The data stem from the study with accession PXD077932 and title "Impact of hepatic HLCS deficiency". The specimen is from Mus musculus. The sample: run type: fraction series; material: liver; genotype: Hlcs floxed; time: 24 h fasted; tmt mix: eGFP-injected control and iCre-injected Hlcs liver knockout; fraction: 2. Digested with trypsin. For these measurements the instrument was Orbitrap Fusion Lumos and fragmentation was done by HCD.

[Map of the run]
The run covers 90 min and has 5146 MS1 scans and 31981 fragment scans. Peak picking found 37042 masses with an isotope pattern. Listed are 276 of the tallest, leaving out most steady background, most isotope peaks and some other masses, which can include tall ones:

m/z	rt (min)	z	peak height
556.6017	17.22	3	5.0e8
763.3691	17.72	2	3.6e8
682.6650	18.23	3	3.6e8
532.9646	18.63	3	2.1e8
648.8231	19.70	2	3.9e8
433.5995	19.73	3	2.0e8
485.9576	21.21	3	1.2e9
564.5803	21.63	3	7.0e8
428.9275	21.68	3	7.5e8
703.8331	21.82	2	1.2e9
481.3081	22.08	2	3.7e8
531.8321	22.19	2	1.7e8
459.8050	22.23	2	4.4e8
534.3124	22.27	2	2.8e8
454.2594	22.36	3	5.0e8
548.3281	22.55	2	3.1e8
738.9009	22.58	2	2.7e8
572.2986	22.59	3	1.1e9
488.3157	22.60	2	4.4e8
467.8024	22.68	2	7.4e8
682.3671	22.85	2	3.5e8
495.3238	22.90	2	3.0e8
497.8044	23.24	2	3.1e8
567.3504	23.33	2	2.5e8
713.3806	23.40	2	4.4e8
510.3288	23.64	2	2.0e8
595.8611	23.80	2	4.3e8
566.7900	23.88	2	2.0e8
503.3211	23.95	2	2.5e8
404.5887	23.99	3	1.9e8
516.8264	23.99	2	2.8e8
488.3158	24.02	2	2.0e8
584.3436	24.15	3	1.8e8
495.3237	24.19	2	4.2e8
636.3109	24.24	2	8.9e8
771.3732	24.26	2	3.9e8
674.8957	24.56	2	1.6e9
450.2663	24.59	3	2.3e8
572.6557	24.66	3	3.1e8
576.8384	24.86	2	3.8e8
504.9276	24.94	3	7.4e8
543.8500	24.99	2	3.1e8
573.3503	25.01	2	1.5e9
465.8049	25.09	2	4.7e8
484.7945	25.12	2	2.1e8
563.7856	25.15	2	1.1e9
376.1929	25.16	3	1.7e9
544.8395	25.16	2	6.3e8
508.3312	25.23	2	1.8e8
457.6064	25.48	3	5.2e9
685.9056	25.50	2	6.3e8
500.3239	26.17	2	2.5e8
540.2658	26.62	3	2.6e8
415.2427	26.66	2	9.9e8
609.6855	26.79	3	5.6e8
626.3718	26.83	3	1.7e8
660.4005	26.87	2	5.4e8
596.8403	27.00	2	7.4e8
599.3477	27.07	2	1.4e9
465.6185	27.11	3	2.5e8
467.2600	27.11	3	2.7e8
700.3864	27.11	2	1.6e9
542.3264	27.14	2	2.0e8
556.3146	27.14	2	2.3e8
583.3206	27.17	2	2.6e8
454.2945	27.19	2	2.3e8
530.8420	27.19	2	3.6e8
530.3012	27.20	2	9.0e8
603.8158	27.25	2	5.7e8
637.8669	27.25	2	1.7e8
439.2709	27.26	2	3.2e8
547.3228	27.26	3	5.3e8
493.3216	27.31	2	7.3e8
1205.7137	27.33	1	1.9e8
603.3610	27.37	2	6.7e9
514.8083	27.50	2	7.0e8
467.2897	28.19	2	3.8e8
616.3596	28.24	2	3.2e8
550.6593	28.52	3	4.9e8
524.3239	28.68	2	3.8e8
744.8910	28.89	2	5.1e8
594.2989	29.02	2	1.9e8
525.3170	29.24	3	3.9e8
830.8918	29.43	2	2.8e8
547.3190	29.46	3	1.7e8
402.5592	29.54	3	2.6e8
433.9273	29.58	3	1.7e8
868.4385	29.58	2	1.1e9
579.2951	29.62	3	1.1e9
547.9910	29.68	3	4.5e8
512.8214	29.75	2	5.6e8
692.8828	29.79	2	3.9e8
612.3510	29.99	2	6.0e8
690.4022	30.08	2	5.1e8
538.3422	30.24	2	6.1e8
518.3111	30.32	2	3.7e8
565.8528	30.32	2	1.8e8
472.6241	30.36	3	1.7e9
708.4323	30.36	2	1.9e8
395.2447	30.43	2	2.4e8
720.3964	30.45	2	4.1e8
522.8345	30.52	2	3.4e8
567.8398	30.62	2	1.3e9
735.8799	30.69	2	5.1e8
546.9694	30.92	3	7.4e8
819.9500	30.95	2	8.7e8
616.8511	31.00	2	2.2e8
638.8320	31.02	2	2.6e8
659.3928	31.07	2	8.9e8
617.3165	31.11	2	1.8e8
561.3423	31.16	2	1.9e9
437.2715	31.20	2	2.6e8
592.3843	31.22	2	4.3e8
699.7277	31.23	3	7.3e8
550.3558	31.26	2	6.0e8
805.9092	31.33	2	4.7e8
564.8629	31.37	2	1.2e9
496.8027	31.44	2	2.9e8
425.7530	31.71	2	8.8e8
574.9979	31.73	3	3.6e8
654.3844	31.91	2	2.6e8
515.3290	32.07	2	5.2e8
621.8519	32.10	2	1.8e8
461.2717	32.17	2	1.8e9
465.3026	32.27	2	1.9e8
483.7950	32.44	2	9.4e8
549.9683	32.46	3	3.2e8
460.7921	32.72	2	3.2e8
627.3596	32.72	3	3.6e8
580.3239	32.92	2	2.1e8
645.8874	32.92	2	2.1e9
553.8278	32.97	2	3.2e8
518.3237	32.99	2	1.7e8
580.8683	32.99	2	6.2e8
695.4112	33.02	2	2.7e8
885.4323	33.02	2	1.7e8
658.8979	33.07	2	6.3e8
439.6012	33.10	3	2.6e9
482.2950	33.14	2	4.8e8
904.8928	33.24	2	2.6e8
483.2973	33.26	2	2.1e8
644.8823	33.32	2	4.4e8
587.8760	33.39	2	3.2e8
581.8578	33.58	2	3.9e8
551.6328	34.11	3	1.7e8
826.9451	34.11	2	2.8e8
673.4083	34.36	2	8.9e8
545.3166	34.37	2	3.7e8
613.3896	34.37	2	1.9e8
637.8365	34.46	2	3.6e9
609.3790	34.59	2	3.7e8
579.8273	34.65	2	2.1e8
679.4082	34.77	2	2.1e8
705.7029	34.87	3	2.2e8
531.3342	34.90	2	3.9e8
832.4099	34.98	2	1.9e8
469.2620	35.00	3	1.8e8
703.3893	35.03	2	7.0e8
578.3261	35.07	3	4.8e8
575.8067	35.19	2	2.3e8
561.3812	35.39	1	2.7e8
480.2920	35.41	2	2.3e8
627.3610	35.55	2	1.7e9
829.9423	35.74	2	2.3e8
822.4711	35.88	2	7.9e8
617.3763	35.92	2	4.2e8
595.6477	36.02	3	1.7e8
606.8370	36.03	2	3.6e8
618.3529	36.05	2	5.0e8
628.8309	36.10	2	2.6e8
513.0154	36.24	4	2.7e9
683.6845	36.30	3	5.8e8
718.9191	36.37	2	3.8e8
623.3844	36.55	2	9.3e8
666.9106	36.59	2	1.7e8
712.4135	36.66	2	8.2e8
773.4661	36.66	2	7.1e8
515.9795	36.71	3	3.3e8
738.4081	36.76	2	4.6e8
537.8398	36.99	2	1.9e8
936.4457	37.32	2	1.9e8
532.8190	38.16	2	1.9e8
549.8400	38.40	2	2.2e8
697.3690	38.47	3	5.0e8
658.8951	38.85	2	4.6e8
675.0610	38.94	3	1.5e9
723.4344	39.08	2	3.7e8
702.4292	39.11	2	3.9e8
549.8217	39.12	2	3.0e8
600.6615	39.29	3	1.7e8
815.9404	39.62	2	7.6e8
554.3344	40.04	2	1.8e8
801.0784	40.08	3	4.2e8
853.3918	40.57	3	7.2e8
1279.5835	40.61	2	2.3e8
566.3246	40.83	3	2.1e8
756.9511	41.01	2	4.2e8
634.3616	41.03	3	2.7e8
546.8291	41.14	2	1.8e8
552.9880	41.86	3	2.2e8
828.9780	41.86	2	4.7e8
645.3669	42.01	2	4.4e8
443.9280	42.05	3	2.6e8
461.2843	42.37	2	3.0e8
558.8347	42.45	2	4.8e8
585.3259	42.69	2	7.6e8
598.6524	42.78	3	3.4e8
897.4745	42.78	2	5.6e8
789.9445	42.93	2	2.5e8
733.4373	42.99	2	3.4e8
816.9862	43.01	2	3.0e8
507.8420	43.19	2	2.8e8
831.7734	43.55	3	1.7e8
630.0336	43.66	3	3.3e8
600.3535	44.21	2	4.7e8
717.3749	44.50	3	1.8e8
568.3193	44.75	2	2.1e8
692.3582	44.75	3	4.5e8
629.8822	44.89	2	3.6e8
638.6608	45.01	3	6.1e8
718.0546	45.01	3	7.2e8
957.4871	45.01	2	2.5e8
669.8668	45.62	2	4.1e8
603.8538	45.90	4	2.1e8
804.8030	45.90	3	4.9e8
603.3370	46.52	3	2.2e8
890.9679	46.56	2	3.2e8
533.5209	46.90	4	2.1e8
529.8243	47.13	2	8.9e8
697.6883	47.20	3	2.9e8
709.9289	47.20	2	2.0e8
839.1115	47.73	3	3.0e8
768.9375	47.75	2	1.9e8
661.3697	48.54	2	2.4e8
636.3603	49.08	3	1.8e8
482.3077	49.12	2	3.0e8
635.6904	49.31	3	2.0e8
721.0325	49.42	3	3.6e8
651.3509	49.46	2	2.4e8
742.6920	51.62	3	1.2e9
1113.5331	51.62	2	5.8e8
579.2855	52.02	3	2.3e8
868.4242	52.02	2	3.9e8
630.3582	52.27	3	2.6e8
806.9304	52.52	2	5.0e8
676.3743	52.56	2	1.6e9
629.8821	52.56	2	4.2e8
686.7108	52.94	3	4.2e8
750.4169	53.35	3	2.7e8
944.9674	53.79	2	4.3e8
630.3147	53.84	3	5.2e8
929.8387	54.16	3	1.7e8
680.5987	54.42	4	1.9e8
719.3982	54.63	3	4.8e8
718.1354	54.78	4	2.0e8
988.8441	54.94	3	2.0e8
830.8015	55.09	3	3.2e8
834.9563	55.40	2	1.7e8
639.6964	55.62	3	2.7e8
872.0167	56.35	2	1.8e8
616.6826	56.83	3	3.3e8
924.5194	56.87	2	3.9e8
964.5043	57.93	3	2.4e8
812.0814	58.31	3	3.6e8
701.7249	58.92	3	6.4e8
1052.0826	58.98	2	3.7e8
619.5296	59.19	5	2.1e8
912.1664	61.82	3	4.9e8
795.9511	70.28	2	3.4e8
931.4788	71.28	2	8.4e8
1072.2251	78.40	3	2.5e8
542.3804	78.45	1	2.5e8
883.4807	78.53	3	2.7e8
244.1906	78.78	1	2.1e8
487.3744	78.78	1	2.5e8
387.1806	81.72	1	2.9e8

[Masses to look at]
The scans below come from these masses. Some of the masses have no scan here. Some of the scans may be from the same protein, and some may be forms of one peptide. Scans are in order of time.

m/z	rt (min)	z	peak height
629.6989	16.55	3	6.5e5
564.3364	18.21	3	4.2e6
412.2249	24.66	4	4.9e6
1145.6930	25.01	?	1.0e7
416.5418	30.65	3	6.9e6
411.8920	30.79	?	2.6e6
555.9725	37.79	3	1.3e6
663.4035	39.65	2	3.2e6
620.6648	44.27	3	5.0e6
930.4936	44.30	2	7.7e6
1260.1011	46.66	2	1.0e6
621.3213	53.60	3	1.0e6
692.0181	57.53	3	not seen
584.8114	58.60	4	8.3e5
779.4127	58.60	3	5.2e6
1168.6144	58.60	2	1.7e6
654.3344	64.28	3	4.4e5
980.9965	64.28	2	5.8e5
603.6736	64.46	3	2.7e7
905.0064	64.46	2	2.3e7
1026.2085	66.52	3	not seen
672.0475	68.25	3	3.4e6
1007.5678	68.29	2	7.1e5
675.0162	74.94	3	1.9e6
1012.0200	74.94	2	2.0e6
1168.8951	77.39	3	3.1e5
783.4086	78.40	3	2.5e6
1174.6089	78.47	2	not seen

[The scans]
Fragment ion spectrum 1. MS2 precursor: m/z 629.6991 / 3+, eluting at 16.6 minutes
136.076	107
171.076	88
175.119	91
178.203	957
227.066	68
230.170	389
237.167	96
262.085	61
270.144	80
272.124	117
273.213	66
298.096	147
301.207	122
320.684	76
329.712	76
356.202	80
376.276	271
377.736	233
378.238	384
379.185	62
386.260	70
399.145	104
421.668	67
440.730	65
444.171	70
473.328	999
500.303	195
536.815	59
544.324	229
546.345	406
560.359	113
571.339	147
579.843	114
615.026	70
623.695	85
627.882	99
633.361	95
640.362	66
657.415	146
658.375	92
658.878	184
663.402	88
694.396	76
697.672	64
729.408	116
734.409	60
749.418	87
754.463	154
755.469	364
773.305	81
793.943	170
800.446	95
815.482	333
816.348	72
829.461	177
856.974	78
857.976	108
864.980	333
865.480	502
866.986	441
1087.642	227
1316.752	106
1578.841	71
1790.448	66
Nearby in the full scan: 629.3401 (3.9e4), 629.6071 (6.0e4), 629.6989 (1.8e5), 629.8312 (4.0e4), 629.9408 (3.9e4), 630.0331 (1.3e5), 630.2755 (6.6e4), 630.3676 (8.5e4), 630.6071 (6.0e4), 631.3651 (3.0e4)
Proposed peptide: [TMT6plex]-AAQASAAPK[TMT6plex]AGTATGR (confident)
From: ATP synthase F(1) complex catalytic subunit beta, mitochondrial (Atp5f1b, P56480)
Peak identities:
- y1, 175.119
- y9, 1087.642
- y9^2, 544.324
- y10^2, 579.843
- y12, 1316.752
- y12^2, 658.878
- y13^2, 694.396
- y15^2, 793.943
- b1, 301.207
- b3, 500.303
- b4, 571.339
- b5, 658.375
- b6, 729.408
- b7, 800.446
- b9^2, 627.882
- b10^2, 663.402
- y14-18^2, 749.418
- b5-18, 640.362
- a1, 273.213
- p-18^3, 623.695
- cleaved tag, 230.170

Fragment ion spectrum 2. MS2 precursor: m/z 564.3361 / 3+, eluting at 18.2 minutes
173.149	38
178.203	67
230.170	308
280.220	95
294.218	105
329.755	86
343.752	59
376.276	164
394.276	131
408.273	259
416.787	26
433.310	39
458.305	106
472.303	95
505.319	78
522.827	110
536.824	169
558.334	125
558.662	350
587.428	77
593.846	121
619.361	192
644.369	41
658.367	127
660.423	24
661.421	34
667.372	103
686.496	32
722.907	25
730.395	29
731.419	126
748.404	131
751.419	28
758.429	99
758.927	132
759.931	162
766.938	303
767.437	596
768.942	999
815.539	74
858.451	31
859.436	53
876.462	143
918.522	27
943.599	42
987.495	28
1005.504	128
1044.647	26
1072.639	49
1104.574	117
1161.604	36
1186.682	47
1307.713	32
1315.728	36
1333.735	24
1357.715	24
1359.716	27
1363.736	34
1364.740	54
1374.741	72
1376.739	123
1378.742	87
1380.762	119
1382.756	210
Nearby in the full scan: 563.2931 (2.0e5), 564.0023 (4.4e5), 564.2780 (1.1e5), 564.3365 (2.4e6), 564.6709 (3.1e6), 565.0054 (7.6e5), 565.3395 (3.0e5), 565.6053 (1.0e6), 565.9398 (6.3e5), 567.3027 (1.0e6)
Proposed peptide: [TMT6plex]-K[TMT6plex]VEQENEK[TMT6plex] (confident)
From: Rho-associated protein kinase 1 (Rock1, P70335)
Peak identities:
- y1, 376.276
- y2, 505.319
- y3, 619.361
- y4, 748.404
- y5, 876.462
- y6, 1005.504
- y7, 1104.574
- b1, 587.428
- b1^2, 294.218
- b2, 686.496
- b2^2, 343.752
- b3, 815.539
- b3^2, 408.273
- b4, 943.599
- b4^2, 472.303
- b5, 1072.639
- b5^2, 536.824
- b6, 1186.682
- b6^2, 593.846
- b7, 1315.728
- b7^2, 658.367
- y4-18, 730.395
- y5-18, 858.451
- y5-17, 859.436
- y6-18, 987.495
- a5, 1044.647
- p-18^3, 558.334
- p-17^3, 558.662
- cleaved tag, 230.170

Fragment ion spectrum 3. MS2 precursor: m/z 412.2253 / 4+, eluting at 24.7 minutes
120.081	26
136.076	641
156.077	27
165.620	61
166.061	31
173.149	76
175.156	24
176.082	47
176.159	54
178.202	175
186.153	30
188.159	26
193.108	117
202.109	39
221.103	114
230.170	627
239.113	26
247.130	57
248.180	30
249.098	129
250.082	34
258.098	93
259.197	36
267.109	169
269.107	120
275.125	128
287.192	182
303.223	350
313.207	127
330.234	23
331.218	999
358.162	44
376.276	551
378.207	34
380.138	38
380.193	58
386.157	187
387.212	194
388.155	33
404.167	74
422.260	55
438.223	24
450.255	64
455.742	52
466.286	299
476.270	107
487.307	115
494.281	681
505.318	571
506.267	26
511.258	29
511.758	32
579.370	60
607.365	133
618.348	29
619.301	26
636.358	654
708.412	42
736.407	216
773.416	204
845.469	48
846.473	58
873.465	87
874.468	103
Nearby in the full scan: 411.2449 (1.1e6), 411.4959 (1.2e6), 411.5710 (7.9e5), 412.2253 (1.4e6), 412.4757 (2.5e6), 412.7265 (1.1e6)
Proposed peptide: [TMT6plex]-TYLEHHMEK[TMT6plex] (confident)
From: Arsenite methyltransferase (As3mt, Q91WU5)
Peak identities:
- y1, 376.276
- y2, 505.318
- y3, 636.358
- y4, 773.416
- y4^2, 387.212
- y5^2, 455.742
- b1, 331.218
- b2, 494.281
- b3, 607.365
- b4, 736.407
- b5, 873.465
- y2-18, 487.307
- y3-18, 618.348
- y4-18^2, 378.207
- y6-18^2, 511.258
- b2-18, 476.270
- a1, 303.223
- a2, 466.286
- a3, 579.370
- a4, 708.412
- a5, 845.469
- internal-EH-28, 239.113
- internal-HH-28, 247.130
- internal-EH-18, 249.098
- internal-EH, 267.109
- internal-HM, 269.107
- internal-HH, 275.125
- internal-LEH, 380.193
- internal-EHH-18, 386.157
- internal-EHH, 404.167
- immonium Y, 136.076
- cleaved tag, 230.170
- y6-18^2 13C, 511.758

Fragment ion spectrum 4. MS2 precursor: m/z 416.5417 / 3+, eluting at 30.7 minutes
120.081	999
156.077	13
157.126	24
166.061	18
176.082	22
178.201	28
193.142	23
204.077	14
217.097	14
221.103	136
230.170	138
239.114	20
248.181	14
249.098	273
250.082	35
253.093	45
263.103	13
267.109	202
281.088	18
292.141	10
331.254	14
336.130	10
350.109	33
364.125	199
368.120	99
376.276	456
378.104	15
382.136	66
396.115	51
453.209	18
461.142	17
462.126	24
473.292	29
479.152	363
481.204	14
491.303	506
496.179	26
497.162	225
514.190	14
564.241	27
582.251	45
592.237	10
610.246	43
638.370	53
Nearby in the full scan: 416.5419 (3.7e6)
Proposed peptide: EHDDIFDK[TMT6plex] (confident)
From: Dynamin-like GTPase OPA1, mitochondrial (Opa1, P58281)
Peak identities:
- y1, 376.276
- y2, 491.303
- y3, 638.370
- b2, 267.109
- b3, 382.136
- b4, 497.162
- b5, 610.246
- y2-18, 473.292
- b2-18, 249.098
- b3-18, 364.125
- b4-18, 479.152
- b5-18, 592.237
- a2, 239.114
- a5, 582.251
- internal-HD, 253.093
- internal-FD, 263.103
- internal-HDD, 368.120
- internal-HDDI, 481.204
- immonium F, 120.081
- cleaved tag, 230.170

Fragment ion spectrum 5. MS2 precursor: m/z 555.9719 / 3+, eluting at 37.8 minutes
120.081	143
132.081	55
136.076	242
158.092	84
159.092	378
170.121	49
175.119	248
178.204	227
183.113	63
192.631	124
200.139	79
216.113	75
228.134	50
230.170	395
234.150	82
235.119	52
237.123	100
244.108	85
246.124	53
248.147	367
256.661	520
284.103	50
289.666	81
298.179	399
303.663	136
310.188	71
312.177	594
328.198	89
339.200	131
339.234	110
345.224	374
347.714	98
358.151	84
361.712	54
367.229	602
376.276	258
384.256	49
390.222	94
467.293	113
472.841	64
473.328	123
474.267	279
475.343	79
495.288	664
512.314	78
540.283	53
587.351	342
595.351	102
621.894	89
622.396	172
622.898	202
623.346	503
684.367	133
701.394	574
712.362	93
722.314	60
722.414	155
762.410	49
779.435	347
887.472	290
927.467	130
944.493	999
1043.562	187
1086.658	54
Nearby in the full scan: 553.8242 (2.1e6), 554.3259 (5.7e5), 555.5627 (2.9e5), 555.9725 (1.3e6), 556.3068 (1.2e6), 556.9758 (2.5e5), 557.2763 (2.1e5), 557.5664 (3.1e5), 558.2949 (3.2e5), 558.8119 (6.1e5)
Proposed peptide: [TMT6plex]-HQQVGWNLEGLR (confident)
From: Apolipoprotein A-V (Apoa5, Q8C7G5)
Peak identities:
- y1, 175.119
- y3, 345.224
- y4, 474.267
- y5, 587.351
- y6, 701.394
- y7, 887.472
- y8, 944.493
- y9, 1043.562
- b1, 367.229
- b2, 495.288
- b2^2, 248.147
- b3, 623.346
- b3^2, 312.177
- b4, 722.414
- b4^2, 361.712
- b5, 779.435
- b5^2, 390.222
- b7^2, 540.283
- y1-17, 158.092
- y3-17, 328.198
- y6-17, 684.367
- y8-17, 927.467
- b3-17^2, 303.663
- b5-17, 762.410
- a1, 339.234
- a2, 467.293
- a3, 595.351
- internal-QV-28, 200.139
- internal-GW-28, 216.113
- internal-QV, 228.134
- internal-GW, 244.108
- internal-GWN, 358.151
- immonium W, 159.092
- cleaved tag, 230.170

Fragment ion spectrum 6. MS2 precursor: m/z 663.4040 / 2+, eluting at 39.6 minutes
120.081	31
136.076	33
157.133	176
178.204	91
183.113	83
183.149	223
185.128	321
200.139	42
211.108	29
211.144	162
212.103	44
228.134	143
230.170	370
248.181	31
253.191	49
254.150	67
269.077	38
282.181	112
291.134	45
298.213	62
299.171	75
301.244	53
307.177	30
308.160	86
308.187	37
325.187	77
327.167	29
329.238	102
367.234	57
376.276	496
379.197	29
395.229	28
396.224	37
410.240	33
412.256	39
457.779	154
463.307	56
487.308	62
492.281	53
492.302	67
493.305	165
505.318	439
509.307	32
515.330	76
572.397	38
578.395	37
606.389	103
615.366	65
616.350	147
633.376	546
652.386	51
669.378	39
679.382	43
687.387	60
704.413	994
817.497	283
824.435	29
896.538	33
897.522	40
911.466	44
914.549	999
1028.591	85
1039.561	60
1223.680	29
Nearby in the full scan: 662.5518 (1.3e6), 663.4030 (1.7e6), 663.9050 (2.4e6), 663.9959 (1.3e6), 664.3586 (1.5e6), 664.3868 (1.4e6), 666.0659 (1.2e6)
Proposed peptide: no peptide assigned

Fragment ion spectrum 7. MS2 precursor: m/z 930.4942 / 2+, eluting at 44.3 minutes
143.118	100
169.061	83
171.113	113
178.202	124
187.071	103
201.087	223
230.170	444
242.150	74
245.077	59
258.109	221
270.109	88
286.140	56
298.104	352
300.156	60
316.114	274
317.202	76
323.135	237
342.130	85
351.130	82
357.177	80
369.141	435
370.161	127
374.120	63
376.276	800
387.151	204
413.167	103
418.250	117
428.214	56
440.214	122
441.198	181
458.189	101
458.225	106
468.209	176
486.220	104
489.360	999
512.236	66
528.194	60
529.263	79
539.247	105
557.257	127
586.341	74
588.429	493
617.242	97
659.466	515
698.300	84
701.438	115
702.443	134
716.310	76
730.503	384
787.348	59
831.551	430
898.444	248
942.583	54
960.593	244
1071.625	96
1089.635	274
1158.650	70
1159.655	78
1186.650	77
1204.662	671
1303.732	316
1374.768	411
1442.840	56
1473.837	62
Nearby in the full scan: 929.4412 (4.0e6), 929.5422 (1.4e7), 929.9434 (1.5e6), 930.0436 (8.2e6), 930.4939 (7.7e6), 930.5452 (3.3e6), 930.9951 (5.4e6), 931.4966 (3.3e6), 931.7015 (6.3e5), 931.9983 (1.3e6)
Proposed peptide: EGEAVAVDEETAAVLK[TMT6plex] (confident)
From: Arsenite methyltransferase (As3mt, Q91WU5)
Peak identities:
- y1, 376.276
- y2, 489.360
- y3, 588.429
- y4, 659.466
- y5, 730.503
- y6, 831.551
- y7, 960.593
- y8, 1089.635
- y9, 1204.662
- y10, 1303.732
- y11, 1374.768
- y12, 1473.837
- b2, 187.071
- b3, 316.114
- b4, 387.151
- b5, 486.220
- b6, 557.257
- y7-18, 942.583
- y8-18, 1071.625
- y9-18, 1186.650
- b2-18, 169.061
- b3-18, 298.104
- b4-18, 369.141
- b5-18, 468.209
- b6-18, 539.247
- a5, 458.225
- a6, 529.263
- internal-AV-28, 143.118
- internal-AV, 171.113
- internal-EA, 201.087
- internal-AVA, 242.150
- internal-DE, 245.077
- internal-GEA, 258.109
- internal-AVD, 286.140
- internal-EAV, 300.156
- internal-GEAV, 357.177
- internal-DEE, 374.120
- cleaved tag, 230.170

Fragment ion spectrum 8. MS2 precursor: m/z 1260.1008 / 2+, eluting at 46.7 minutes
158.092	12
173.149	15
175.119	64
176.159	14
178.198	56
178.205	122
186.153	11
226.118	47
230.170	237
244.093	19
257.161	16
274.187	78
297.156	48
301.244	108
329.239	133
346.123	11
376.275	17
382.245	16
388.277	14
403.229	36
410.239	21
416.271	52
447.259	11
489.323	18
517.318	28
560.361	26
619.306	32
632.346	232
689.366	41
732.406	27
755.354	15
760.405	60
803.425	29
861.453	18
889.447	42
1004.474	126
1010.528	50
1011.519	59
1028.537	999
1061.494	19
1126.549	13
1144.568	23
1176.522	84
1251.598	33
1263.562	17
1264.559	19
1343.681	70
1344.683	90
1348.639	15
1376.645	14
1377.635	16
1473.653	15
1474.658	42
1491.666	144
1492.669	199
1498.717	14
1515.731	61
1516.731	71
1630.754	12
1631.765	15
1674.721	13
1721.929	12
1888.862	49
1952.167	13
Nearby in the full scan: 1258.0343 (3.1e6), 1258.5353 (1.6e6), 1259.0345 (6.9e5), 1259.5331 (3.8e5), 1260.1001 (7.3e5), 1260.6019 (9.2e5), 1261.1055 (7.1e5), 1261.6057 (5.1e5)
Proposed peptide: [TMT6plex]-VSTDGAEDGDSLDPQALSEEVR (confident)
From: Apolipoprotein A-V (Apoa5, Q8C7G5)
Peak identities:
- y1, 175.119
- y2, 274.187
- y3, 403.229
- y5, 619.306
- y7, 803.425
- y9, 1028.537
- y12, 1343.681
- y14, 1515.731
- y15, 1630.754
- b1, 329.239
- b2, 416.271
- b3, 517.318
- b4, 632.346
- b5, 689.366
- b6, 760.405
- b7, 889.447
- b8, 1004.474
- b9, 1061.494
- b10, 1176.522
- b11, 1263.562
- b12, 1376.645
- b13, 1491.666
- y1-17, 158.092
- y2-17, 257.161
- y9-18, 1010.528
- y9-17, 1011.519
- b13-18, 1473.653
- a1, 301.244
- a2, 388.277
- a3, 489.323
- a6, 732.406
- a7, 861.453
- a12, 1348.639
- p-17^2, 1251.598
- internal-PQ, 226.118
- internal-DGA, 244.093
- internal-PQA, 297.156
- internal-SEE, 346.123
- internal-PQAL, 410.239
- cleaved tag, 230.170
- b11 13C, 1264.559
- y12 13C, 1344.683
- b13 13C, 1492.669
- y14 13C, 1516.731
- y15 13C, 1631.765

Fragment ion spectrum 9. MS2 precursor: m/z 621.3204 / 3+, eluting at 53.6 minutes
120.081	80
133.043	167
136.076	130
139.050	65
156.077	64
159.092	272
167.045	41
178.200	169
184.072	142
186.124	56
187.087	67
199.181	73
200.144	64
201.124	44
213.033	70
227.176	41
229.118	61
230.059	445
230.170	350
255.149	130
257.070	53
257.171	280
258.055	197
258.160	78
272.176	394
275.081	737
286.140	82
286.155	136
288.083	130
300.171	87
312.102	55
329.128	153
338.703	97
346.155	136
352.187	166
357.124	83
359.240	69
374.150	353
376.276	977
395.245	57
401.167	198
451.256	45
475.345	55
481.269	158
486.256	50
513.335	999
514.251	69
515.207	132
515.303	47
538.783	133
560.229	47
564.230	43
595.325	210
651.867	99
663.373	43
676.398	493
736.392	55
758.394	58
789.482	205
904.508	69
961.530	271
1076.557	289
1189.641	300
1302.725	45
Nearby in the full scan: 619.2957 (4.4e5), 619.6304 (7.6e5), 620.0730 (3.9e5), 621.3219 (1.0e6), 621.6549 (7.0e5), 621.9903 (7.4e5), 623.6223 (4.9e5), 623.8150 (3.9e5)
Proposed peptide: C[Carbamidomethyl]NVWILDGDLYHK[TMT6plex] (confident)
From: Cytoplasmic dynein 1 light intermediate chain 1 (Dync1li1, Q8R1Q8) (or a close relative)
Peak identities:
- y1, 376.276
- y2, 513.335
- y2^2, 257.171
- y3, 676.398
- y3^2, 338.703
- y4, 789.482
- y4^2, 395.245
- y5, 904.508
- y6, 961.530
- y6^2, 481.269
- y7, 1076.557
- y7^2, 538.783
- y8, 1189.641
- y8^2, 595.325
- y9, 1302.725
- y9^2, 651.867
- b2, 275.081
- b3, 374.150
- b4, 560.229
- y10-17^2, 736.392
- b2-18, 257.070
- b2-17, 258.055
- b3-17, 357.124
- a1, 133.043
- a3, 346.155
- internal-IL-28, 199.181
- internal-LD-28, 201.124
- internal-IL, 227.176
- internal-LD, 229.118
- internal-VW-28, 258.160
- internal-WI-28, 272.176
- internal-LDG, 286.140
- internal-VW, 286.155
- internal-DGD, 288.083
- internal-WI, 300.171
- internal-LDGD, 401.167
- immonium Y, 136.076
- immonium W, 159.092
- cleaved tag, 230.170

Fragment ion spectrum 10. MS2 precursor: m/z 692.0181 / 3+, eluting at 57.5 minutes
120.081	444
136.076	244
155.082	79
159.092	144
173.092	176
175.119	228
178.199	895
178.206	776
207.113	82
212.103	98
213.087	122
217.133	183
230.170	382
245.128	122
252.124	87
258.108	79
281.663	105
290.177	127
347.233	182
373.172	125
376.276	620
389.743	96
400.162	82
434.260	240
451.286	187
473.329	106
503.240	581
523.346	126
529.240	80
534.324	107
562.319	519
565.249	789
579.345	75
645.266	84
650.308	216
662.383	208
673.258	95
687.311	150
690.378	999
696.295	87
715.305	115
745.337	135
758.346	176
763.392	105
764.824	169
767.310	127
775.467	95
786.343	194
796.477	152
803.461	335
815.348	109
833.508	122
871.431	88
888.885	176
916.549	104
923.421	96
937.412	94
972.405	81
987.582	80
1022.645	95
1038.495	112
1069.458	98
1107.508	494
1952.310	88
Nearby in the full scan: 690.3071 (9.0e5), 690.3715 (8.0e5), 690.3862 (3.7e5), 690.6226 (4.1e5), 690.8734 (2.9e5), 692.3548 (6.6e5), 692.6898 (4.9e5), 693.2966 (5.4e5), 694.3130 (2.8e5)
Proposed peptide: [TMT6plex]-GFQQILAGEYDHLPEQ (likely)
From: ATP synthase F(1) complex catalytic subunit beta, mitochondrial (Atp5f1b, P56480), if the peptide is right
Peak identities:
- y3, 373.172
- b2, 434.260
- b3, 562.319
- b4, 690.378
- b5, 803.461
- b6, 916.549
- b7, 987.582
- y2-18, 258.108
- y9-18, 1069.458
- a3, 534.324
- a4, 662.383
- a5, 775.467
- internal-YDHL, 529.240
- immonium F, 120.081
- immonium Y, 136.076
- cleaved tag, 230.170

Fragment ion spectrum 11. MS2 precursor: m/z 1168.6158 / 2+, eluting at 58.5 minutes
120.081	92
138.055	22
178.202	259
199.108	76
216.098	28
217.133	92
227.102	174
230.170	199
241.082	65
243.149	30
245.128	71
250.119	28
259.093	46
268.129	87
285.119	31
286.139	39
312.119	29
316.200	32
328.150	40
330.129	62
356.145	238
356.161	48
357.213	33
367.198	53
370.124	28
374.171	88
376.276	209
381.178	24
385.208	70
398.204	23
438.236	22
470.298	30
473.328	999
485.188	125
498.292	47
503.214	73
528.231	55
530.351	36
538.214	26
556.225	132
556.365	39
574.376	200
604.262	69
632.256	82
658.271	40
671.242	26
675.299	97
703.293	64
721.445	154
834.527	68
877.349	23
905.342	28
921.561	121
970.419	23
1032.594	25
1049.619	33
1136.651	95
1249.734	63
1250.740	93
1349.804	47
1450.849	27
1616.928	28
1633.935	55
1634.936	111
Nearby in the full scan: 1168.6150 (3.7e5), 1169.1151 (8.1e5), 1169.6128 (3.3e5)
Proposed peptide: FPEEEAPSTVLSQSLFTPK[TMT6plex] (confident)
From: Dolichyl-diphosphooligosaccharide--protein glycosyltransferase subunit 2 (Rpn2, Q9DBG6)
Peak identities:
- y1, 376.276
- y2, 473.328
- y3, 574.376
- y4, 721.445
- y5, 834.527
- y6, 921.561
- y7, 1049.619
- y8, 1136.651
- y9, 1249.734
- y13, 1633.935
- b2, 245.128
- b3, 374.171
- b4, 503.214
- b5, 632.256
- b6, 703.293
- y3-18, 556.365
- y7-17, 1032.594
- b3-18, 356.161
- b9-18, 970.419
- a2, 217.133
- a5, 604.262
- a6, 675.299
- internal-TP, 199.108
- internal-SQ, 216.098
- internal-PE, 227.102
- internal-EE-18, 241.082
- internal-EE, 259.093
- internal-PST-18, 268.129
- internal-PST, 286.139
- internal-EEA-18, 312.119
- internal-EEA, 330.129
- internal-PEE, 356.145
- internal-PSTV, 385.208
- internal-PEEE, 485.188
- internal-PSTVL, 498.292
- internal-PEEEA, 556.225
- immonium F, 120.081
- cleaved tag, 230.170
- y9 13C, 1250.740

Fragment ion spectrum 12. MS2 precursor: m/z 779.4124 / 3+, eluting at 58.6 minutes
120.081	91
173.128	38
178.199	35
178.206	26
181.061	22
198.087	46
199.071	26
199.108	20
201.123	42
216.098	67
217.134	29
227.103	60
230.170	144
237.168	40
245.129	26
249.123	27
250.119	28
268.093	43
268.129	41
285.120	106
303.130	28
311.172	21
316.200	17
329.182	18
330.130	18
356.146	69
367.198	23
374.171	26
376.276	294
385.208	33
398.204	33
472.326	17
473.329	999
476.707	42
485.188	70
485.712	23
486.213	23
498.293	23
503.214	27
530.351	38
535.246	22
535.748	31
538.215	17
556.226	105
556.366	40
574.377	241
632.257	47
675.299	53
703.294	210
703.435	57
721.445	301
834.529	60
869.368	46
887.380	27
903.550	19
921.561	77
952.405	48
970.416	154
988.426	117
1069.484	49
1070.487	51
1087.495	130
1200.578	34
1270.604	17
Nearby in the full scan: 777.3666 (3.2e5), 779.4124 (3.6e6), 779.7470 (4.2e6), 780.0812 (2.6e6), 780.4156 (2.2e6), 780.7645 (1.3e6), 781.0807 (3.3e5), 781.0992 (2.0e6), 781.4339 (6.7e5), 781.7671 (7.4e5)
The same neutral mass as scan 11, in a different charge state and at about the same time. Shared peaks include that scan's b5, b6, y1, y2, y3, y4, y5 and y6.
Proposed peptide: FPEEEAPSTVLSQSLFTPK[TMT6plex] (confident)
From: Dolichyl-diphosphooligosaccharide--protein glycosyltransferase subunit 2 (Rpn2, Q9DBG6)
Peak identities:
- y1, 376.276
- y2, 473.329
- y2^2, 237.168
- y3, 574.377
- y4, 721.445
- y5, 834.529
- y6, 921.561
- b2, 245.129
- b3, 374.171
- b4, 503.214
- b5, 632.257
- b6, 703.294
- b8, 887.380
- b9, 988.426
- b10, 1087.495
- b11, 1200.578
- y3-18, 556.366
- y4-18, 703.435
- y6-18, 903.550
- b8-18, 869.368
- b9-18, 970.416
- b10-18, 1069.484
- a2, 217.134
- a6, 675.299
- internal-TV-28, 173.128
- internal-SQ-18, 198.087
- internal-TP, 199.108
- internal-TV, 201.123
- internal-SQ, 216.098
- internal-PE, 227.103
- internal-FT, 249.123
- internal-SQS-18, 285.120
- internal-SQS, 303.130
- internal-LSQ-18, 311.172
- internal-LSQ, 329.182
- internal-EEA, 330.130
- internal-PEE, 356.146
- internal-PSTV, 385.208
- internal-PEEE, 485.188
- internal-PSTVL, 498.293
- internal-PEEEA, 556.226
- immonium F, 120.081
- cleaved tag, 230.170
- b10-18 13C, 1070.487

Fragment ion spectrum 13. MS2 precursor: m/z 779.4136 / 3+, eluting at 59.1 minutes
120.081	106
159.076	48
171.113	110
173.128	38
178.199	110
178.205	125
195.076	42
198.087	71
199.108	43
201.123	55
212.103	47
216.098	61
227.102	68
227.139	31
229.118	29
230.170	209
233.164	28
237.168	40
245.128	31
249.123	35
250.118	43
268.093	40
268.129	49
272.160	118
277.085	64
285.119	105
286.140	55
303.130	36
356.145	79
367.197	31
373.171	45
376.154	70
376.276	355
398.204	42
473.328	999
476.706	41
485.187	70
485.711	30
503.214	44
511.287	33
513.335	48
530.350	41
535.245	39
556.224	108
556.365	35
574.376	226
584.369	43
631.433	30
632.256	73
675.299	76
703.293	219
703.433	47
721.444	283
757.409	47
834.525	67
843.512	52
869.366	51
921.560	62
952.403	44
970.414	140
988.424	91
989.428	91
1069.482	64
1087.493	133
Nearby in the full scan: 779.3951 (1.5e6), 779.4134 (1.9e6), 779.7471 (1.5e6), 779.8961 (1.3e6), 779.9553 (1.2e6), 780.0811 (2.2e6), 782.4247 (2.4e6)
Same neutral mass as scan 11, in a different charge state. Shared peaks include scan 11's b5, b6, y1, y2, y3, y4, y5 and y6.
Proposed peptide: FPEEEAPSTVLSQSLFTPK[TMT6plex] (confident)
From: Dolichyl-diphosphooligosaccharide--protein glycosyltransferase subunit 2 (Rpn2, Q9DBG6)
Peak identities:
- y1, 376.276
- y2, 473.328
- y2^2, 237.168
- y3, 574.376
- y4, 721.444
- y5, 834.525
- y6, 921.560
- b2, 245.128
- b4, 503.214
- b5, 632.256
- b6, 703.293
- b9, 988.424
- b10, 1087.493
- y3-18, 556.365
- y4-18, 703.433
- b8-18, 869.366
- b9-18, 970.414
- b10-18, 1069.482
- a6, 675.299
- internal-TP-28, 171.113
- internal-TV-28, 173.128
- internal-SQ-18, 198.087
- internal-TP, 199.108
- internal-TV, 201.123
- internal-SQ, 216.098
- internal-PE, 227.102
- internal-FT, 249.123
- internal-PST-18, 268.129
- internal-SQS-18, 285.119
- internal-PST, 286.140
- internal-SQS, 303.130
- internal-PEE, 356.145
- internal-PEEE, 485.187
- internal-PEEEA, 556.224
- immonium F, 120.081
- cleaved tag, 230.170
- b9 13C, 989.428

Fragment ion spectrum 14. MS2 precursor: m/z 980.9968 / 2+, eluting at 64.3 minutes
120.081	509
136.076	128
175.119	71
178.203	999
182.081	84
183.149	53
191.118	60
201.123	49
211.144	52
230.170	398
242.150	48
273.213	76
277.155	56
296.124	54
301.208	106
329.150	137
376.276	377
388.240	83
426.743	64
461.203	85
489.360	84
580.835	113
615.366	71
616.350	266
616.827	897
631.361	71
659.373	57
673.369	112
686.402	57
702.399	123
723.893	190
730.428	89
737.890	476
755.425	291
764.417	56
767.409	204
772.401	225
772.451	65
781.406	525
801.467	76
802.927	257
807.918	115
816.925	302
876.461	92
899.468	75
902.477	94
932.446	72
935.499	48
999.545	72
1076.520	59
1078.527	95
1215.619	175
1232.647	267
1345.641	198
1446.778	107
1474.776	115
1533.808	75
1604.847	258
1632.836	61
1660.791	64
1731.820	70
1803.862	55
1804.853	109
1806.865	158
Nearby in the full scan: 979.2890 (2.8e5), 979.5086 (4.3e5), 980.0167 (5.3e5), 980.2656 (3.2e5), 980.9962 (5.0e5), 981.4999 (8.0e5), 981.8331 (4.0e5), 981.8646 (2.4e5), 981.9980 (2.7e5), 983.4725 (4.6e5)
Proposed peptide: [TMT6plex]-ASLDRPFTDLESAFY (confident)
From: Dolichyl-diphosphooligosaccharide--protein glycosyltransferase subunit 2 (Rpn2, Q9DBG6)
Peak identities:
- y1, 182.081
- y2, 329.150
- y11, 1345.641
- y14, 1660.791
- b1, 301.208
- b2, 388.240
- b4, 616.350
- b5, 772.451
- b9, 1232.647
- b9^2, 616.827
- b10^2, 673.369
- b11, 1474.776
- b11^2, 737.890
- b12^2, 781.406
- b13, 1632.836
- b13^2, 816.925
- b5-17, 755.425
- b7-17, 999.545
- b9-17, 1215.619
- b12-18^2, 772.401
- b13-18^2, 807.918
- a1, 273.213
- a11, 1446.778
- a13, 1604.847
- internal-SL, 201.123
- internal-PFTD, 461.203
- immonium F, 120.081
- immonium Y, 136.076
- cleaved tag, 230.170

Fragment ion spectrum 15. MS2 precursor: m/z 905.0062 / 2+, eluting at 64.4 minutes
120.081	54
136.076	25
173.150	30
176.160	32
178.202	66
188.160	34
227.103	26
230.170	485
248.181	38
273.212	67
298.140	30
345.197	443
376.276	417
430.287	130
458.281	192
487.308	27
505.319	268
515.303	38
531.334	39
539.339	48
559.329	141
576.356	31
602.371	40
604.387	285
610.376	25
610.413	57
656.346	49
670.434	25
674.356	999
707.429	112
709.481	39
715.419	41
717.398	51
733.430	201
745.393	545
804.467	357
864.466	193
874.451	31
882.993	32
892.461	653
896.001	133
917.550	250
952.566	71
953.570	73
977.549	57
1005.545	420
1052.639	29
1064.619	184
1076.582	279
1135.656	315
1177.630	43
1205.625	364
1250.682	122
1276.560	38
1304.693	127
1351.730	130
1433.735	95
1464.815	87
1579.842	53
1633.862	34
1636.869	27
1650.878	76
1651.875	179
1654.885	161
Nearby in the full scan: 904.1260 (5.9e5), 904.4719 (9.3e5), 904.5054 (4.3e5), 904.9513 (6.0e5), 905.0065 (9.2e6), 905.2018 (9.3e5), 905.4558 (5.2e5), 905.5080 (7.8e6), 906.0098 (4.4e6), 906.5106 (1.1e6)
Proposed peptide: [TMT6plex]-DLTDAFLAEVEK[TMT6plex] (confident)
From: Cytochrome P450 2D26 (Cyp2d26, Q8CIM7)
Peak identities:
- y1, 376.276
- y2, 505.319
- y3, 604.387
- y4, 733.430
- y5, 804.467
- y6, 917.550
- y7, 1064.619
- y8, 1135.656
- y9, 1250.682
- y10, 1351.730
- y11, 1464.815
- b1, 345.197
- b2, 458.281
- b3, 559.329
- b4, 674.356
- b5, 745.393
- b6, 892.461
- b7, 1005.545
- b8, 1076.582
- b9, 1205.625
- b10, 1304.693
- b11, 1433.735
- y2-18, 487.308
- y4-18, 715.419
- b4-18, 656.346
- b6-18, 874.451
- a2, 430.287
- a3, 531.334
- a5, 717.398
- a6, 864.466
- a7, 977.549
- a9, 1177.630
- p-18^2, 896.001
- immonium F, 120.081
- cleaved tag, 230.170

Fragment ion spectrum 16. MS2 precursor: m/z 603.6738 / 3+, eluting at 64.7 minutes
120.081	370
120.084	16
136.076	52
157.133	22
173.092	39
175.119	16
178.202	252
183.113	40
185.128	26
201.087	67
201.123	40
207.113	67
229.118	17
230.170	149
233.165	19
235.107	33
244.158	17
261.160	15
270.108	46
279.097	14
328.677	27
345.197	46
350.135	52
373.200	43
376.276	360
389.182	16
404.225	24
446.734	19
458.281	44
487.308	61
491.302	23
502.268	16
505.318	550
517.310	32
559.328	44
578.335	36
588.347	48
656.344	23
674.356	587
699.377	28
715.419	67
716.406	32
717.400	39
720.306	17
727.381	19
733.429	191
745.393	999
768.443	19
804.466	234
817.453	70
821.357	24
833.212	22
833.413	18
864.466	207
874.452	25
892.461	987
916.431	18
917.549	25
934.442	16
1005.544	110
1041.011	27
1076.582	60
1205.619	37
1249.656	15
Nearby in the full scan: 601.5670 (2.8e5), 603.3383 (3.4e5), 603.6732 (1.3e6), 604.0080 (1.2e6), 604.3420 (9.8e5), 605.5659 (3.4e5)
Same neutral mass as scan 15, at another charge and at about the same time. Recurring here: scan 15's b7, b8, b9, y1, y2, y4, y5 and y6.
Proposed peptide: [TMT6plex]-DLTDAFLAEVEK[TMT6plex] (confident)
From: Cytochrome P450 2D26 (Cyp2d26, Q8CIM7)
Peak identities:
- y1, 376.276
- y2, 505.318
- y4, 733.429
- y5, 804.466
- y6, 917.549
- b1, 345.197
- b2, 458.281
- b3, 559.328
- b4, 674.356
- b5, 745.393
- b6, 892.461
- b7, 1005.544
- b8, 1076.582
- b9, 1205.619
- y2-18, 487.308
- y2-18^2, 244.158
- y4-18, 715.419
- y4-17, 716.406
- b4-18, 656.344
- b5-18, 727.381
- b6-18, 874.452
- a5, 717.400
- a6, 864.466
- internal-LA-28, 157.133
- internal-AE-28, 173.092
- internal-LA, 185.128
- internal-AE, 201.087
- internal-EV-28, 201.123
- internal-EV, 229.118
- internal-FL-28, 233.165
- internal-FL, 261.160
- immonium F, 120.081
- cleaved tag, 230.170

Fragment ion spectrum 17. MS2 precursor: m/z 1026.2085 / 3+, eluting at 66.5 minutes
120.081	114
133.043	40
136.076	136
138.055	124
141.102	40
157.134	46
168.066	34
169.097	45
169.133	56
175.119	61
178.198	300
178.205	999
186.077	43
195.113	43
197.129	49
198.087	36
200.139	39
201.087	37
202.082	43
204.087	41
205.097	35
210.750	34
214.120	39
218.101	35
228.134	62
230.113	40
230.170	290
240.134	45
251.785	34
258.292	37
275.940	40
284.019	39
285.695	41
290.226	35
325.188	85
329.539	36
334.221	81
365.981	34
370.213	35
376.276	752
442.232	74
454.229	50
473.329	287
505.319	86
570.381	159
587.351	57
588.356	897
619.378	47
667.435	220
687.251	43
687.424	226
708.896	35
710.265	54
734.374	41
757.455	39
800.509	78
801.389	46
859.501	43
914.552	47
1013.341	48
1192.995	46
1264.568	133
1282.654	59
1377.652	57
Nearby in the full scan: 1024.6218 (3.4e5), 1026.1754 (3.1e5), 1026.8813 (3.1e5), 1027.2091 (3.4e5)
Proposed peptide: LAEAGIQSESYDIVISNC[Carbamidomethyl]VINLVPDK[TMT6plex] (probable)
From: Arsenite methyltransferase (As3mt, Q91WU5)
Peak identities:
- y1, 376.276
- y3, 588.356
- y4, 687.424
- y5, 800.509
- y6, 914.552
- b5, 442.232
- b12, 1264.568
- b13, 1377.652
- y7-18^2, 505.319
- a2, 157.134
- immonium C(cam), 133.043
- immonium Y, 136.076
- cleaved tag, 230.170

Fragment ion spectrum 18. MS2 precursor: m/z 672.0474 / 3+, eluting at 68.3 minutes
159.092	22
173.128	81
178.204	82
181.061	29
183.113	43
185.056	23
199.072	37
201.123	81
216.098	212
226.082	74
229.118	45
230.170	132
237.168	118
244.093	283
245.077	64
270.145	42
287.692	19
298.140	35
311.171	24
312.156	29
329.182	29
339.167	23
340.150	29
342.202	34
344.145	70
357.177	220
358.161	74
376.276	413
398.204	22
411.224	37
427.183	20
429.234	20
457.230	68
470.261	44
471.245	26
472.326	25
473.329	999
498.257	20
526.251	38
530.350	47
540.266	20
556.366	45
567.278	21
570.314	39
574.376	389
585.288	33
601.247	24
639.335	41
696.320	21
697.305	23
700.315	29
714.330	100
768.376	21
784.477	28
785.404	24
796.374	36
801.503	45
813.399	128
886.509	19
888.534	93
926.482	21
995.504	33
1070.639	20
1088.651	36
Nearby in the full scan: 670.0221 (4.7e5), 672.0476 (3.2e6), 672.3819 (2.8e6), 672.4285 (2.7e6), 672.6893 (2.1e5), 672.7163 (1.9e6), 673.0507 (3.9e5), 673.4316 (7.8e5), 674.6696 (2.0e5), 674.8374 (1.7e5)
Proposed peptide: NEILDEVISLSQVTPK[TMT6plex] (confident)
From: Dynamin-like GTPase OPA1, mitochondrial (Opa1, P58281)
Peak identities:
- y1, 376.276
- y2, 473.329
- y2^2, 237.168
- y3, 574.376
- y3^2, 287.692
- y5, 801.503
- y6, 888.534
- y8, 1088.651
- b2, 244.093
- b3, 357.177
- b4, 470.261
- b5, 585.288
- b6, 714.330
- b7, 813.399
- b8, 926.482
- y3-18, 556.366
- y5-17, 784.477
- y8-18, 1070.639
- b2-18, 226.082
- b3-18, 339.167
- b3-17, 340.150
- b5-18, 567.278
- b6-18, 696.320
- b6-17, 697.305
- b7-17, 796.374
- b9-18, 995.504
- a2, 216.098
- a3, 329.182
- a7, 785.404
- internal-IS-28, 173.128
- internal-IS-18, 183.113
- internal-IS, 201.123
- internal-LD, 229.118
- internal-DE, 245.077
- internal-ILD, 342.202
- internal-DEV, 344.145
- internal-LDE, 358.161
- internal-EVIS, 429.234
- internal-LDEV, 457.230
- internal-EILD, 471.245
- cleaved tag, 230.170

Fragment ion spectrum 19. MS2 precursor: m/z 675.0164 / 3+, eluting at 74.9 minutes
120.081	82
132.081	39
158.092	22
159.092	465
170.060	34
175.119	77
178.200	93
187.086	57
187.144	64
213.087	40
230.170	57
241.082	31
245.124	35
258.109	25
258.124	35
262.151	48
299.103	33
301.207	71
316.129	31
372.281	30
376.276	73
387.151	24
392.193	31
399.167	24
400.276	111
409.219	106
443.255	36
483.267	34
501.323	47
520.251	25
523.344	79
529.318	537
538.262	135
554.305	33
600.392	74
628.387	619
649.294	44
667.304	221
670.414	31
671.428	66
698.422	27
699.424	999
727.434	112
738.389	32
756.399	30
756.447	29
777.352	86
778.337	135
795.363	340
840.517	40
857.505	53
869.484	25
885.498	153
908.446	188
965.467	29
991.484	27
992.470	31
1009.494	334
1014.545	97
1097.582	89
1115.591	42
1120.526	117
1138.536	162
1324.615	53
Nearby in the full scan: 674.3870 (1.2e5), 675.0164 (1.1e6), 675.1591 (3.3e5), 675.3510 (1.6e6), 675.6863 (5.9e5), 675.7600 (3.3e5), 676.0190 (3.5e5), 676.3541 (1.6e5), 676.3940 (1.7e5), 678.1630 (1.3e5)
Proposed peptide: [TMT6plex]-AVEVAWETLQEEFSR (confident)
From: Dynamin-like GTPase OPA1, mitochondrial (Opa1, P58281)
Peak identities:
- y1, 175.119
- y2, 262.151
- y3, 409.219
- y4, 538.262
- y5, 667.304
- y6, 795.363
- y7, 908.446
- y8, 1009.494
- y9, 1138.536
- y10, 1324.615
- b1, 301.207
- b2, 400.276
- b3, 529.318
- b4, 628.387
- b5, 699.424
- b6, 885.498
- b7, 1014.545
- b8, 1115.591
- y1-17, 158.092
- y2-17, 245.124
- y3-17, 392.193
- y4-18, 520.251
- y5-18, 649.294
- y6-18, 777.352
- y6-17, 778.337
- y8-18, 991.484
- y8-17, 992.470
- y9-18, 1120.526
- b8-18, 1097.582
- a2, 372.281
- a3, 501.323
- a4, 600.392
- a5, 671.428
- a6, 857.505
- internal-QE, 258.109
- internal-AW, 258.124
- internal-WE, 316.129
- internal-QEE, 387.151
- immonium F, 120.081
- immonium W, 159.092
- cleaved tag, 230.170

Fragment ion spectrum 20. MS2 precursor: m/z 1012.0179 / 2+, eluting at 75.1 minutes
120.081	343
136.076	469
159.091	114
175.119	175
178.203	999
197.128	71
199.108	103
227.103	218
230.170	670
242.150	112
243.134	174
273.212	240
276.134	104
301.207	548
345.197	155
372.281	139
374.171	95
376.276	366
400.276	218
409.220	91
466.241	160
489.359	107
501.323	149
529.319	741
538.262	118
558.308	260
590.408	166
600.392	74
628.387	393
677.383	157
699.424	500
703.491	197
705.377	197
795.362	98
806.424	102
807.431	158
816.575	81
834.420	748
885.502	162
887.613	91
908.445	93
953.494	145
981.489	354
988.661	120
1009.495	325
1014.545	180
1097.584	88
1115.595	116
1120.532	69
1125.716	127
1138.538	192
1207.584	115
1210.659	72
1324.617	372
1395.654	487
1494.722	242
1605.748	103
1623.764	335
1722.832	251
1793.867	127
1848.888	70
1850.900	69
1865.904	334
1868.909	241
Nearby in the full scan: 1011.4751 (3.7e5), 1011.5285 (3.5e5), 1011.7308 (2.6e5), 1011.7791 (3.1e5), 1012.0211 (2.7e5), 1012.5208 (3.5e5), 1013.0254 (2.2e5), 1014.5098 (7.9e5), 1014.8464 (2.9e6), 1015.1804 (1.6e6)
Same neutral mass as scan 19, at another charge and at about the same time. Shared peaks include that scan's y1, y3, y4, y6, y7, y8, y9 and y10.
Proposed peptide: [TMT6plex]-AVEVAWETLQEEFSR (confident)
From: Dynamin-like GTPase OPA1, mitochondrial (Opa1, P58281)
Peak identities:
- y1, 175.119
- y3, 409.220
- y4, 538.262
- y6, 795.362
- y7, 908.445
- y8, 1009.495
- y9, 1138.538
- y10, 1324.617
- y11, 1395.654
- y12, 1494.722
- y13, 1623.764
- y14, 1722.832
- b1, 301.207
- b2, 400.276
- b3, 529.319
- b4, 628.387
- b5, 699.424
- b6, 885.502
- b7, 1014.545
- b8, 1115.595
- y9-18, 1120.532
- y13-18, 1605.748
- b8-18, 1097.584
- b9-18, 1210.659
- a1, 273.212
- a2, 372.281
- a3, 501.323
- a4, 600.392
- internal-LQ, 242.150
- immonium F, 120.081
- immonium W, 159.091
- cleaved tag, 230.170

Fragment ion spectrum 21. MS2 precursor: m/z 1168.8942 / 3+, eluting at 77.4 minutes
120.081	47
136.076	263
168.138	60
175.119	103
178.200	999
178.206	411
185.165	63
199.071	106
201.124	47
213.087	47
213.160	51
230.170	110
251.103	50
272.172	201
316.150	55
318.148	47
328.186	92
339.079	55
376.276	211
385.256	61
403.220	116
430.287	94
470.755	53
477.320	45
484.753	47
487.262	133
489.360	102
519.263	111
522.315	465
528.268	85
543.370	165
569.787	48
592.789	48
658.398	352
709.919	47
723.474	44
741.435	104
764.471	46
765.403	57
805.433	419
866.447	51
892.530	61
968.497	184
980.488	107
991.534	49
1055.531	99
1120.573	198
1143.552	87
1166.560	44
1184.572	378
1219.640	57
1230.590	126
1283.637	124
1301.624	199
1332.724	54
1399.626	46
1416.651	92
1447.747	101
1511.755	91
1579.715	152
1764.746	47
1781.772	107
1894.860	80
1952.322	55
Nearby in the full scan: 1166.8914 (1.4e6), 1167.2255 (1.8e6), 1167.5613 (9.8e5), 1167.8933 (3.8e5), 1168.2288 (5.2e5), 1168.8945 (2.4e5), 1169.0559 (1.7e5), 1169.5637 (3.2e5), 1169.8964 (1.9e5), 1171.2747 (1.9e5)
Proposed peptide: [TMT6plex]-SLIDM[Oxidation]YSEVLDVLSDYDASYNTQDHLPR (confident)
From: Dynamin-like GTPase OPA1, mitochondrial (Opa1, P58281)
Peak identities:
- y1, 175.119
- y2, 272.172
- y3, 385.256
- y4, 522.315
- y6, 765.403
- y7, 866.447
- y8, 980.488
- y9, 1143.552
- y10, 1230.590
- y11, 1301.624
- y12, 1416.651
- y13, 1579.715
- y15, 1781.772
- y16, 1894.860
- b2, 430.287
- b3, 543.370
- b4, 658.398
- b5, 805.433
- b6, 968.497
- b7, 1055.531
- b8, 1184.572
- b9, 1283.637
- b11, 1511.755
- y12-17, 1399.626
- y15-17, 1764.746
- b5-64, 741.435
- b7-64, 991.534
- b8-64, 1120.573
- b8-18, 1166.560
- b9-64, 1219.640
- b10-64, 1332.724
- b11-64, 1447.747
- internal-VL-28, 185.165
- internal-LS, 201.124
- internal-VL, 213.160
- internal-YS, 251.103
- internal-SEV, 316.150
- internal-VLD, 328.186
- immonium Y, 136.076
- cleaved tag, 230.170

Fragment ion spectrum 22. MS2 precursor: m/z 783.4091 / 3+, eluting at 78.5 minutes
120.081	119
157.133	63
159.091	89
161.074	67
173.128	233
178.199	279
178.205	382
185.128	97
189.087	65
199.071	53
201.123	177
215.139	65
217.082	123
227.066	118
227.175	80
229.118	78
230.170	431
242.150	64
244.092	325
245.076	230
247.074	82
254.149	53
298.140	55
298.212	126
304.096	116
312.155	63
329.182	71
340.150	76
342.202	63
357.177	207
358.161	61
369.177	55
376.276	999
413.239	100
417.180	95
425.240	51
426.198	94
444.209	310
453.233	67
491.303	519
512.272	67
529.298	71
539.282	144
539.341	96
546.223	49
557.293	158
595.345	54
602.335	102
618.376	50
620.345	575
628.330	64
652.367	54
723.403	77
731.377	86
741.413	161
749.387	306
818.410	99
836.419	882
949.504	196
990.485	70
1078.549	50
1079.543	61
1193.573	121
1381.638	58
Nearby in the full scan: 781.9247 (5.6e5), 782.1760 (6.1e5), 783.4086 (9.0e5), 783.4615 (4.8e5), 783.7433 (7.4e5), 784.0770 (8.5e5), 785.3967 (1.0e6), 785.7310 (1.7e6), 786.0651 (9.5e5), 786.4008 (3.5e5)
Proposed peptide: SLQDIIAILGMDELSEEDK[TMT6plex] (confident)
From: ATP synthase F(1) complex catalytic subunit beta, mitochondrial (Atp5f1b, P56480)
Peak identities:
- y1, 376.276
- y2, 491.303
- y3, 620.345
- y4, 749.387
- y5, 836.419
- y6, 949.504
- y7, 1078.549
- y8, 1193.573
- y10, 1381.638
- b2, 201.123
- b3, 329.182
- b4, 444.209
- b5, 557.293
- b7, 741.413
- y3-18, 602.335
- y4-18, 731.377
- y5-18, 818.410
- b3-17, 312.155
- b4-18, 426.198
- b5-18, 539.282
- b6-18, 652.367
- b7-18, 723.403
- a2, 173.128
- a5, 529.298
- internal-IA-28, 157.133
- internal-IA, 185.128
- internal-SE-28, 189.087
- internal-SE-18, 199.071
- internal-SE, 217.082
- internal-DE-18, 227.066
- internal-II, 227.175
- internal-DI, 229.118
- internal-LQ, 242.150
- internal-QD, 244.092
- internal-DE, 245.076
- internal-MD, 247.074
- internal-IIA, 298.212
- internal-GMD, 304.096
- internal-DEL-18, 340.150
- internal-DII, 342.202
- internal-LQD, 357.177
- internal-DEL, 358.161
- internal-DIIA, 413.239
- internal-LGMD, 417.180
- cleaved tag, 230.170
- y7 13C, 1079.543

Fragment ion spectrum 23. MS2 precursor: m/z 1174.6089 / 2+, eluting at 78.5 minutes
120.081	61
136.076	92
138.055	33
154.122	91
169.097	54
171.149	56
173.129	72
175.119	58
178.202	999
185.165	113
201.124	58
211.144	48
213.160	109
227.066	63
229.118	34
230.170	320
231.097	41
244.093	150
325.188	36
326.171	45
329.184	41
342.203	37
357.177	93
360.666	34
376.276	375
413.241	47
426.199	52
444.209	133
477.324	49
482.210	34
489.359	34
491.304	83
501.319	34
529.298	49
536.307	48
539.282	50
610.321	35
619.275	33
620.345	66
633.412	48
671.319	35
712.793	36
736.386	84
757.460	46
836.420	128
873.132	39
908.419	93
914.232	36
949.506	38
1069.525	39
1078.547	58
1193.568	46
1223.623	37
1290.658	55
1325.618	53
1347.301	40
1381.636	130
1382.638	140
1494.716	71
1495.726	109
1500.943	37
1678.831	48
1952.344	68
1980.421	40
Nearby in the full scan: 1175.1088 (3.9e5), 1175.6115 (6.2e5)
Same neutral mass as scan 22, at another charge and at about the same time. Recurring here: that scan's y1, y2, y3, y5, y6, y7, y8 and y10.
Proposed peptide: SLQDIIAILGMDELSEEDK[TMT6plex] (confident)
From: ATP synthase F(1) complex catalytic subunit beta, mitochondrial (Atp5f1b, P56480)
Peak identities:
- y1, 376.276
- y2, 491.304
- y3, 620.345
- y5, 836.420
- y6, 949.506
- y7, 1078.547
- y8, 1193.568
- y10, 1381.636
- y11, 1494.716
- y13, 1678.831
- b2, 201.124
- b3, 329.184
- b4, 444.209
- b4-18, 426.199
- b5-18, 539.282
- a2, 173.129
- internal-DII, 342.203
- internal-LQD, 357.177
- internal-DIIA, 413.241
- cleaved tag, 230.170
- y10 13C, 1382.638
- y11 13C, 1495.726

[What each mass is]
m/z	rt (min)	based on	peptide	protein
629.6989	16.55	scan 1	[TMT6plex]-AAQASAAPK[TMT6plex]AGTATGR	Atp5f1b
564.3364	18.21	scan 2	[TMT6plex]-K[TMT6plex]VEQENEK[TMT6plex]	Rock1
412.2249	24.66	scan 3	[TMT6plex]-TYLEHHMEK[TMT6plex]	As3mt
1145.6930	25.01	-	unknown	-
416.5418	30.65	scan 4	EHDDIFDK[TMT6plex]	Opa1
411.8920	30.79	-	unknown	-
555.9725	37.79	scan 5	[TMT6plex]-HQQVGWNLEGLR	Apoa5
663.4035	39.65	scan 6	unknown	-
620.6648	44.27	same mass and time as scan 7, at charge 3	EGEAVAVDEETAAVLK[TMT6plex]	As3mt
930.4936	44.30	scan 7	EGEAVAVDEETAAVLK[TMT6plex]	As3mt
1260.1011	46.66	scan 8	[TMT6plex]-VSTDGAEDGDSLDPQALSEEVR	Apoa5
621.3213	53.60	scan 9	C[Carbamidomethyl]NVWILDGDLYHK[TMT6plex]	Dync1li1 (or a close relative)
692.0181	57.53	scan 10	[TMT6plex]-GFQQILAGEYDHLPEQ (uncertain)	Atp5f1b, if the peptide is right
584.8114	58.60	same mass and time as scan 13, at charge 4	FPEEEAPSTVLSQSLFTPK[TMT6plex]	Rpn2
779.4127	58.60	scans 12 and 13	FPEEEAPSTVLSQSLFTPK[TMT6plex]	Rpn2
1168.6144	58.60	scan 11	FPEEEAPSTVLSQSLFTPK[TMT6plex]	Rpn2
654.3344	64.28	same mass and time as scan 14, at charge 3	[TMT6plex]-ASLDRPFTDLESAFY	Rpn2
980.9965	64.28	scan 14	[TMT6plex]-ASLDRPFTDLESAFY	Rpn2
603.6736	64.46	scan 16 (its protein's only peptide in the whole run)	[TMT6plex]-DLTDAFLAEVEK[TMT6plex]	Cyp2d26 (rests on one peptide)
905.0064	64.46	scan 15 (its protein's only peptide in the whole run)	[TMT6plex]-DLTDAFLAEVEK[TMT6plex]	Cyp2d26 (rests on one peptide)
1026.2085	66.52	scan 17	LAEAGIQSESYDIVISNC[Carbamidomethyl]VINLVPDK[TMT6plex]	As3mt
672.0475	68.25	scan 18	NEILDEVISLSQVTPK[TMT6plex]	Opa1
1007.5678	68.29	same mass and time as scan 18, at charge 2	NEILDEVISLSQVTPK[TMT6plex]	Opa1
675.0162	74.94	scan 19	[TMT6plex]-AVEVAWETLQEEFSR	Opa1
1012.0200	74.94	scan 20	[TMT6plex]-AVEVAWETLQEEFSR	Opa1
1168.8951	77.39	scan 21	[TMT6plex]-SLIDM[Oxidation]YSEVLDVLSDYDASYNTQDHLPR	Opa1
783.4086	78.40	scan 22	SLQDIIAILGMDELSEEDK[TMT6plex]	Atp5f1b
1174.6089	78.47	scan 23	SLQDIIAILGMDELSEEDK[TMT6plex]	Atp5f1b

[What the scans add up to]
- Scans 1, 22 and 23: 2 peptides of ATP synthase F(1) complex catalytic subunit beta, mitochondrial (Atp5f1b, P56480). These scans cover residues 47-62 and 433-451 of its 529 residues. Scan 10 may belong here too.
- Scans 3, 7 and 17: 3 peptides of Arsenite methyltransferase (As3mt, Q91WU5). These scans cover residues 114-122, 140-165 and 297-312 of its 376 residues.
- Scans 4, 18, 19, 20 and 21: 4 peptides of Dynamin-like GTPase OPA1, mitochondrial (Opa1, P58281). These scans cover residues 263-290, 599-614, 669-683 and 692-699 of its 960 residues.
- Scans 5 and 8: 2 peptides of Apolipoprotein A-V (Apoa5, Q8C7G5). These scans cover residues 110-121 and 258-279 of its 368 residues.
- Scans 11, 12, 13 and 14: 2 peptides of Dolichyl-diphosphooligosaccharide--protein glycosyltransferase subunit 2 (Rpn2, Q9DBG6). These scans cover residues 39-53 and 505-523 of its 631 residues.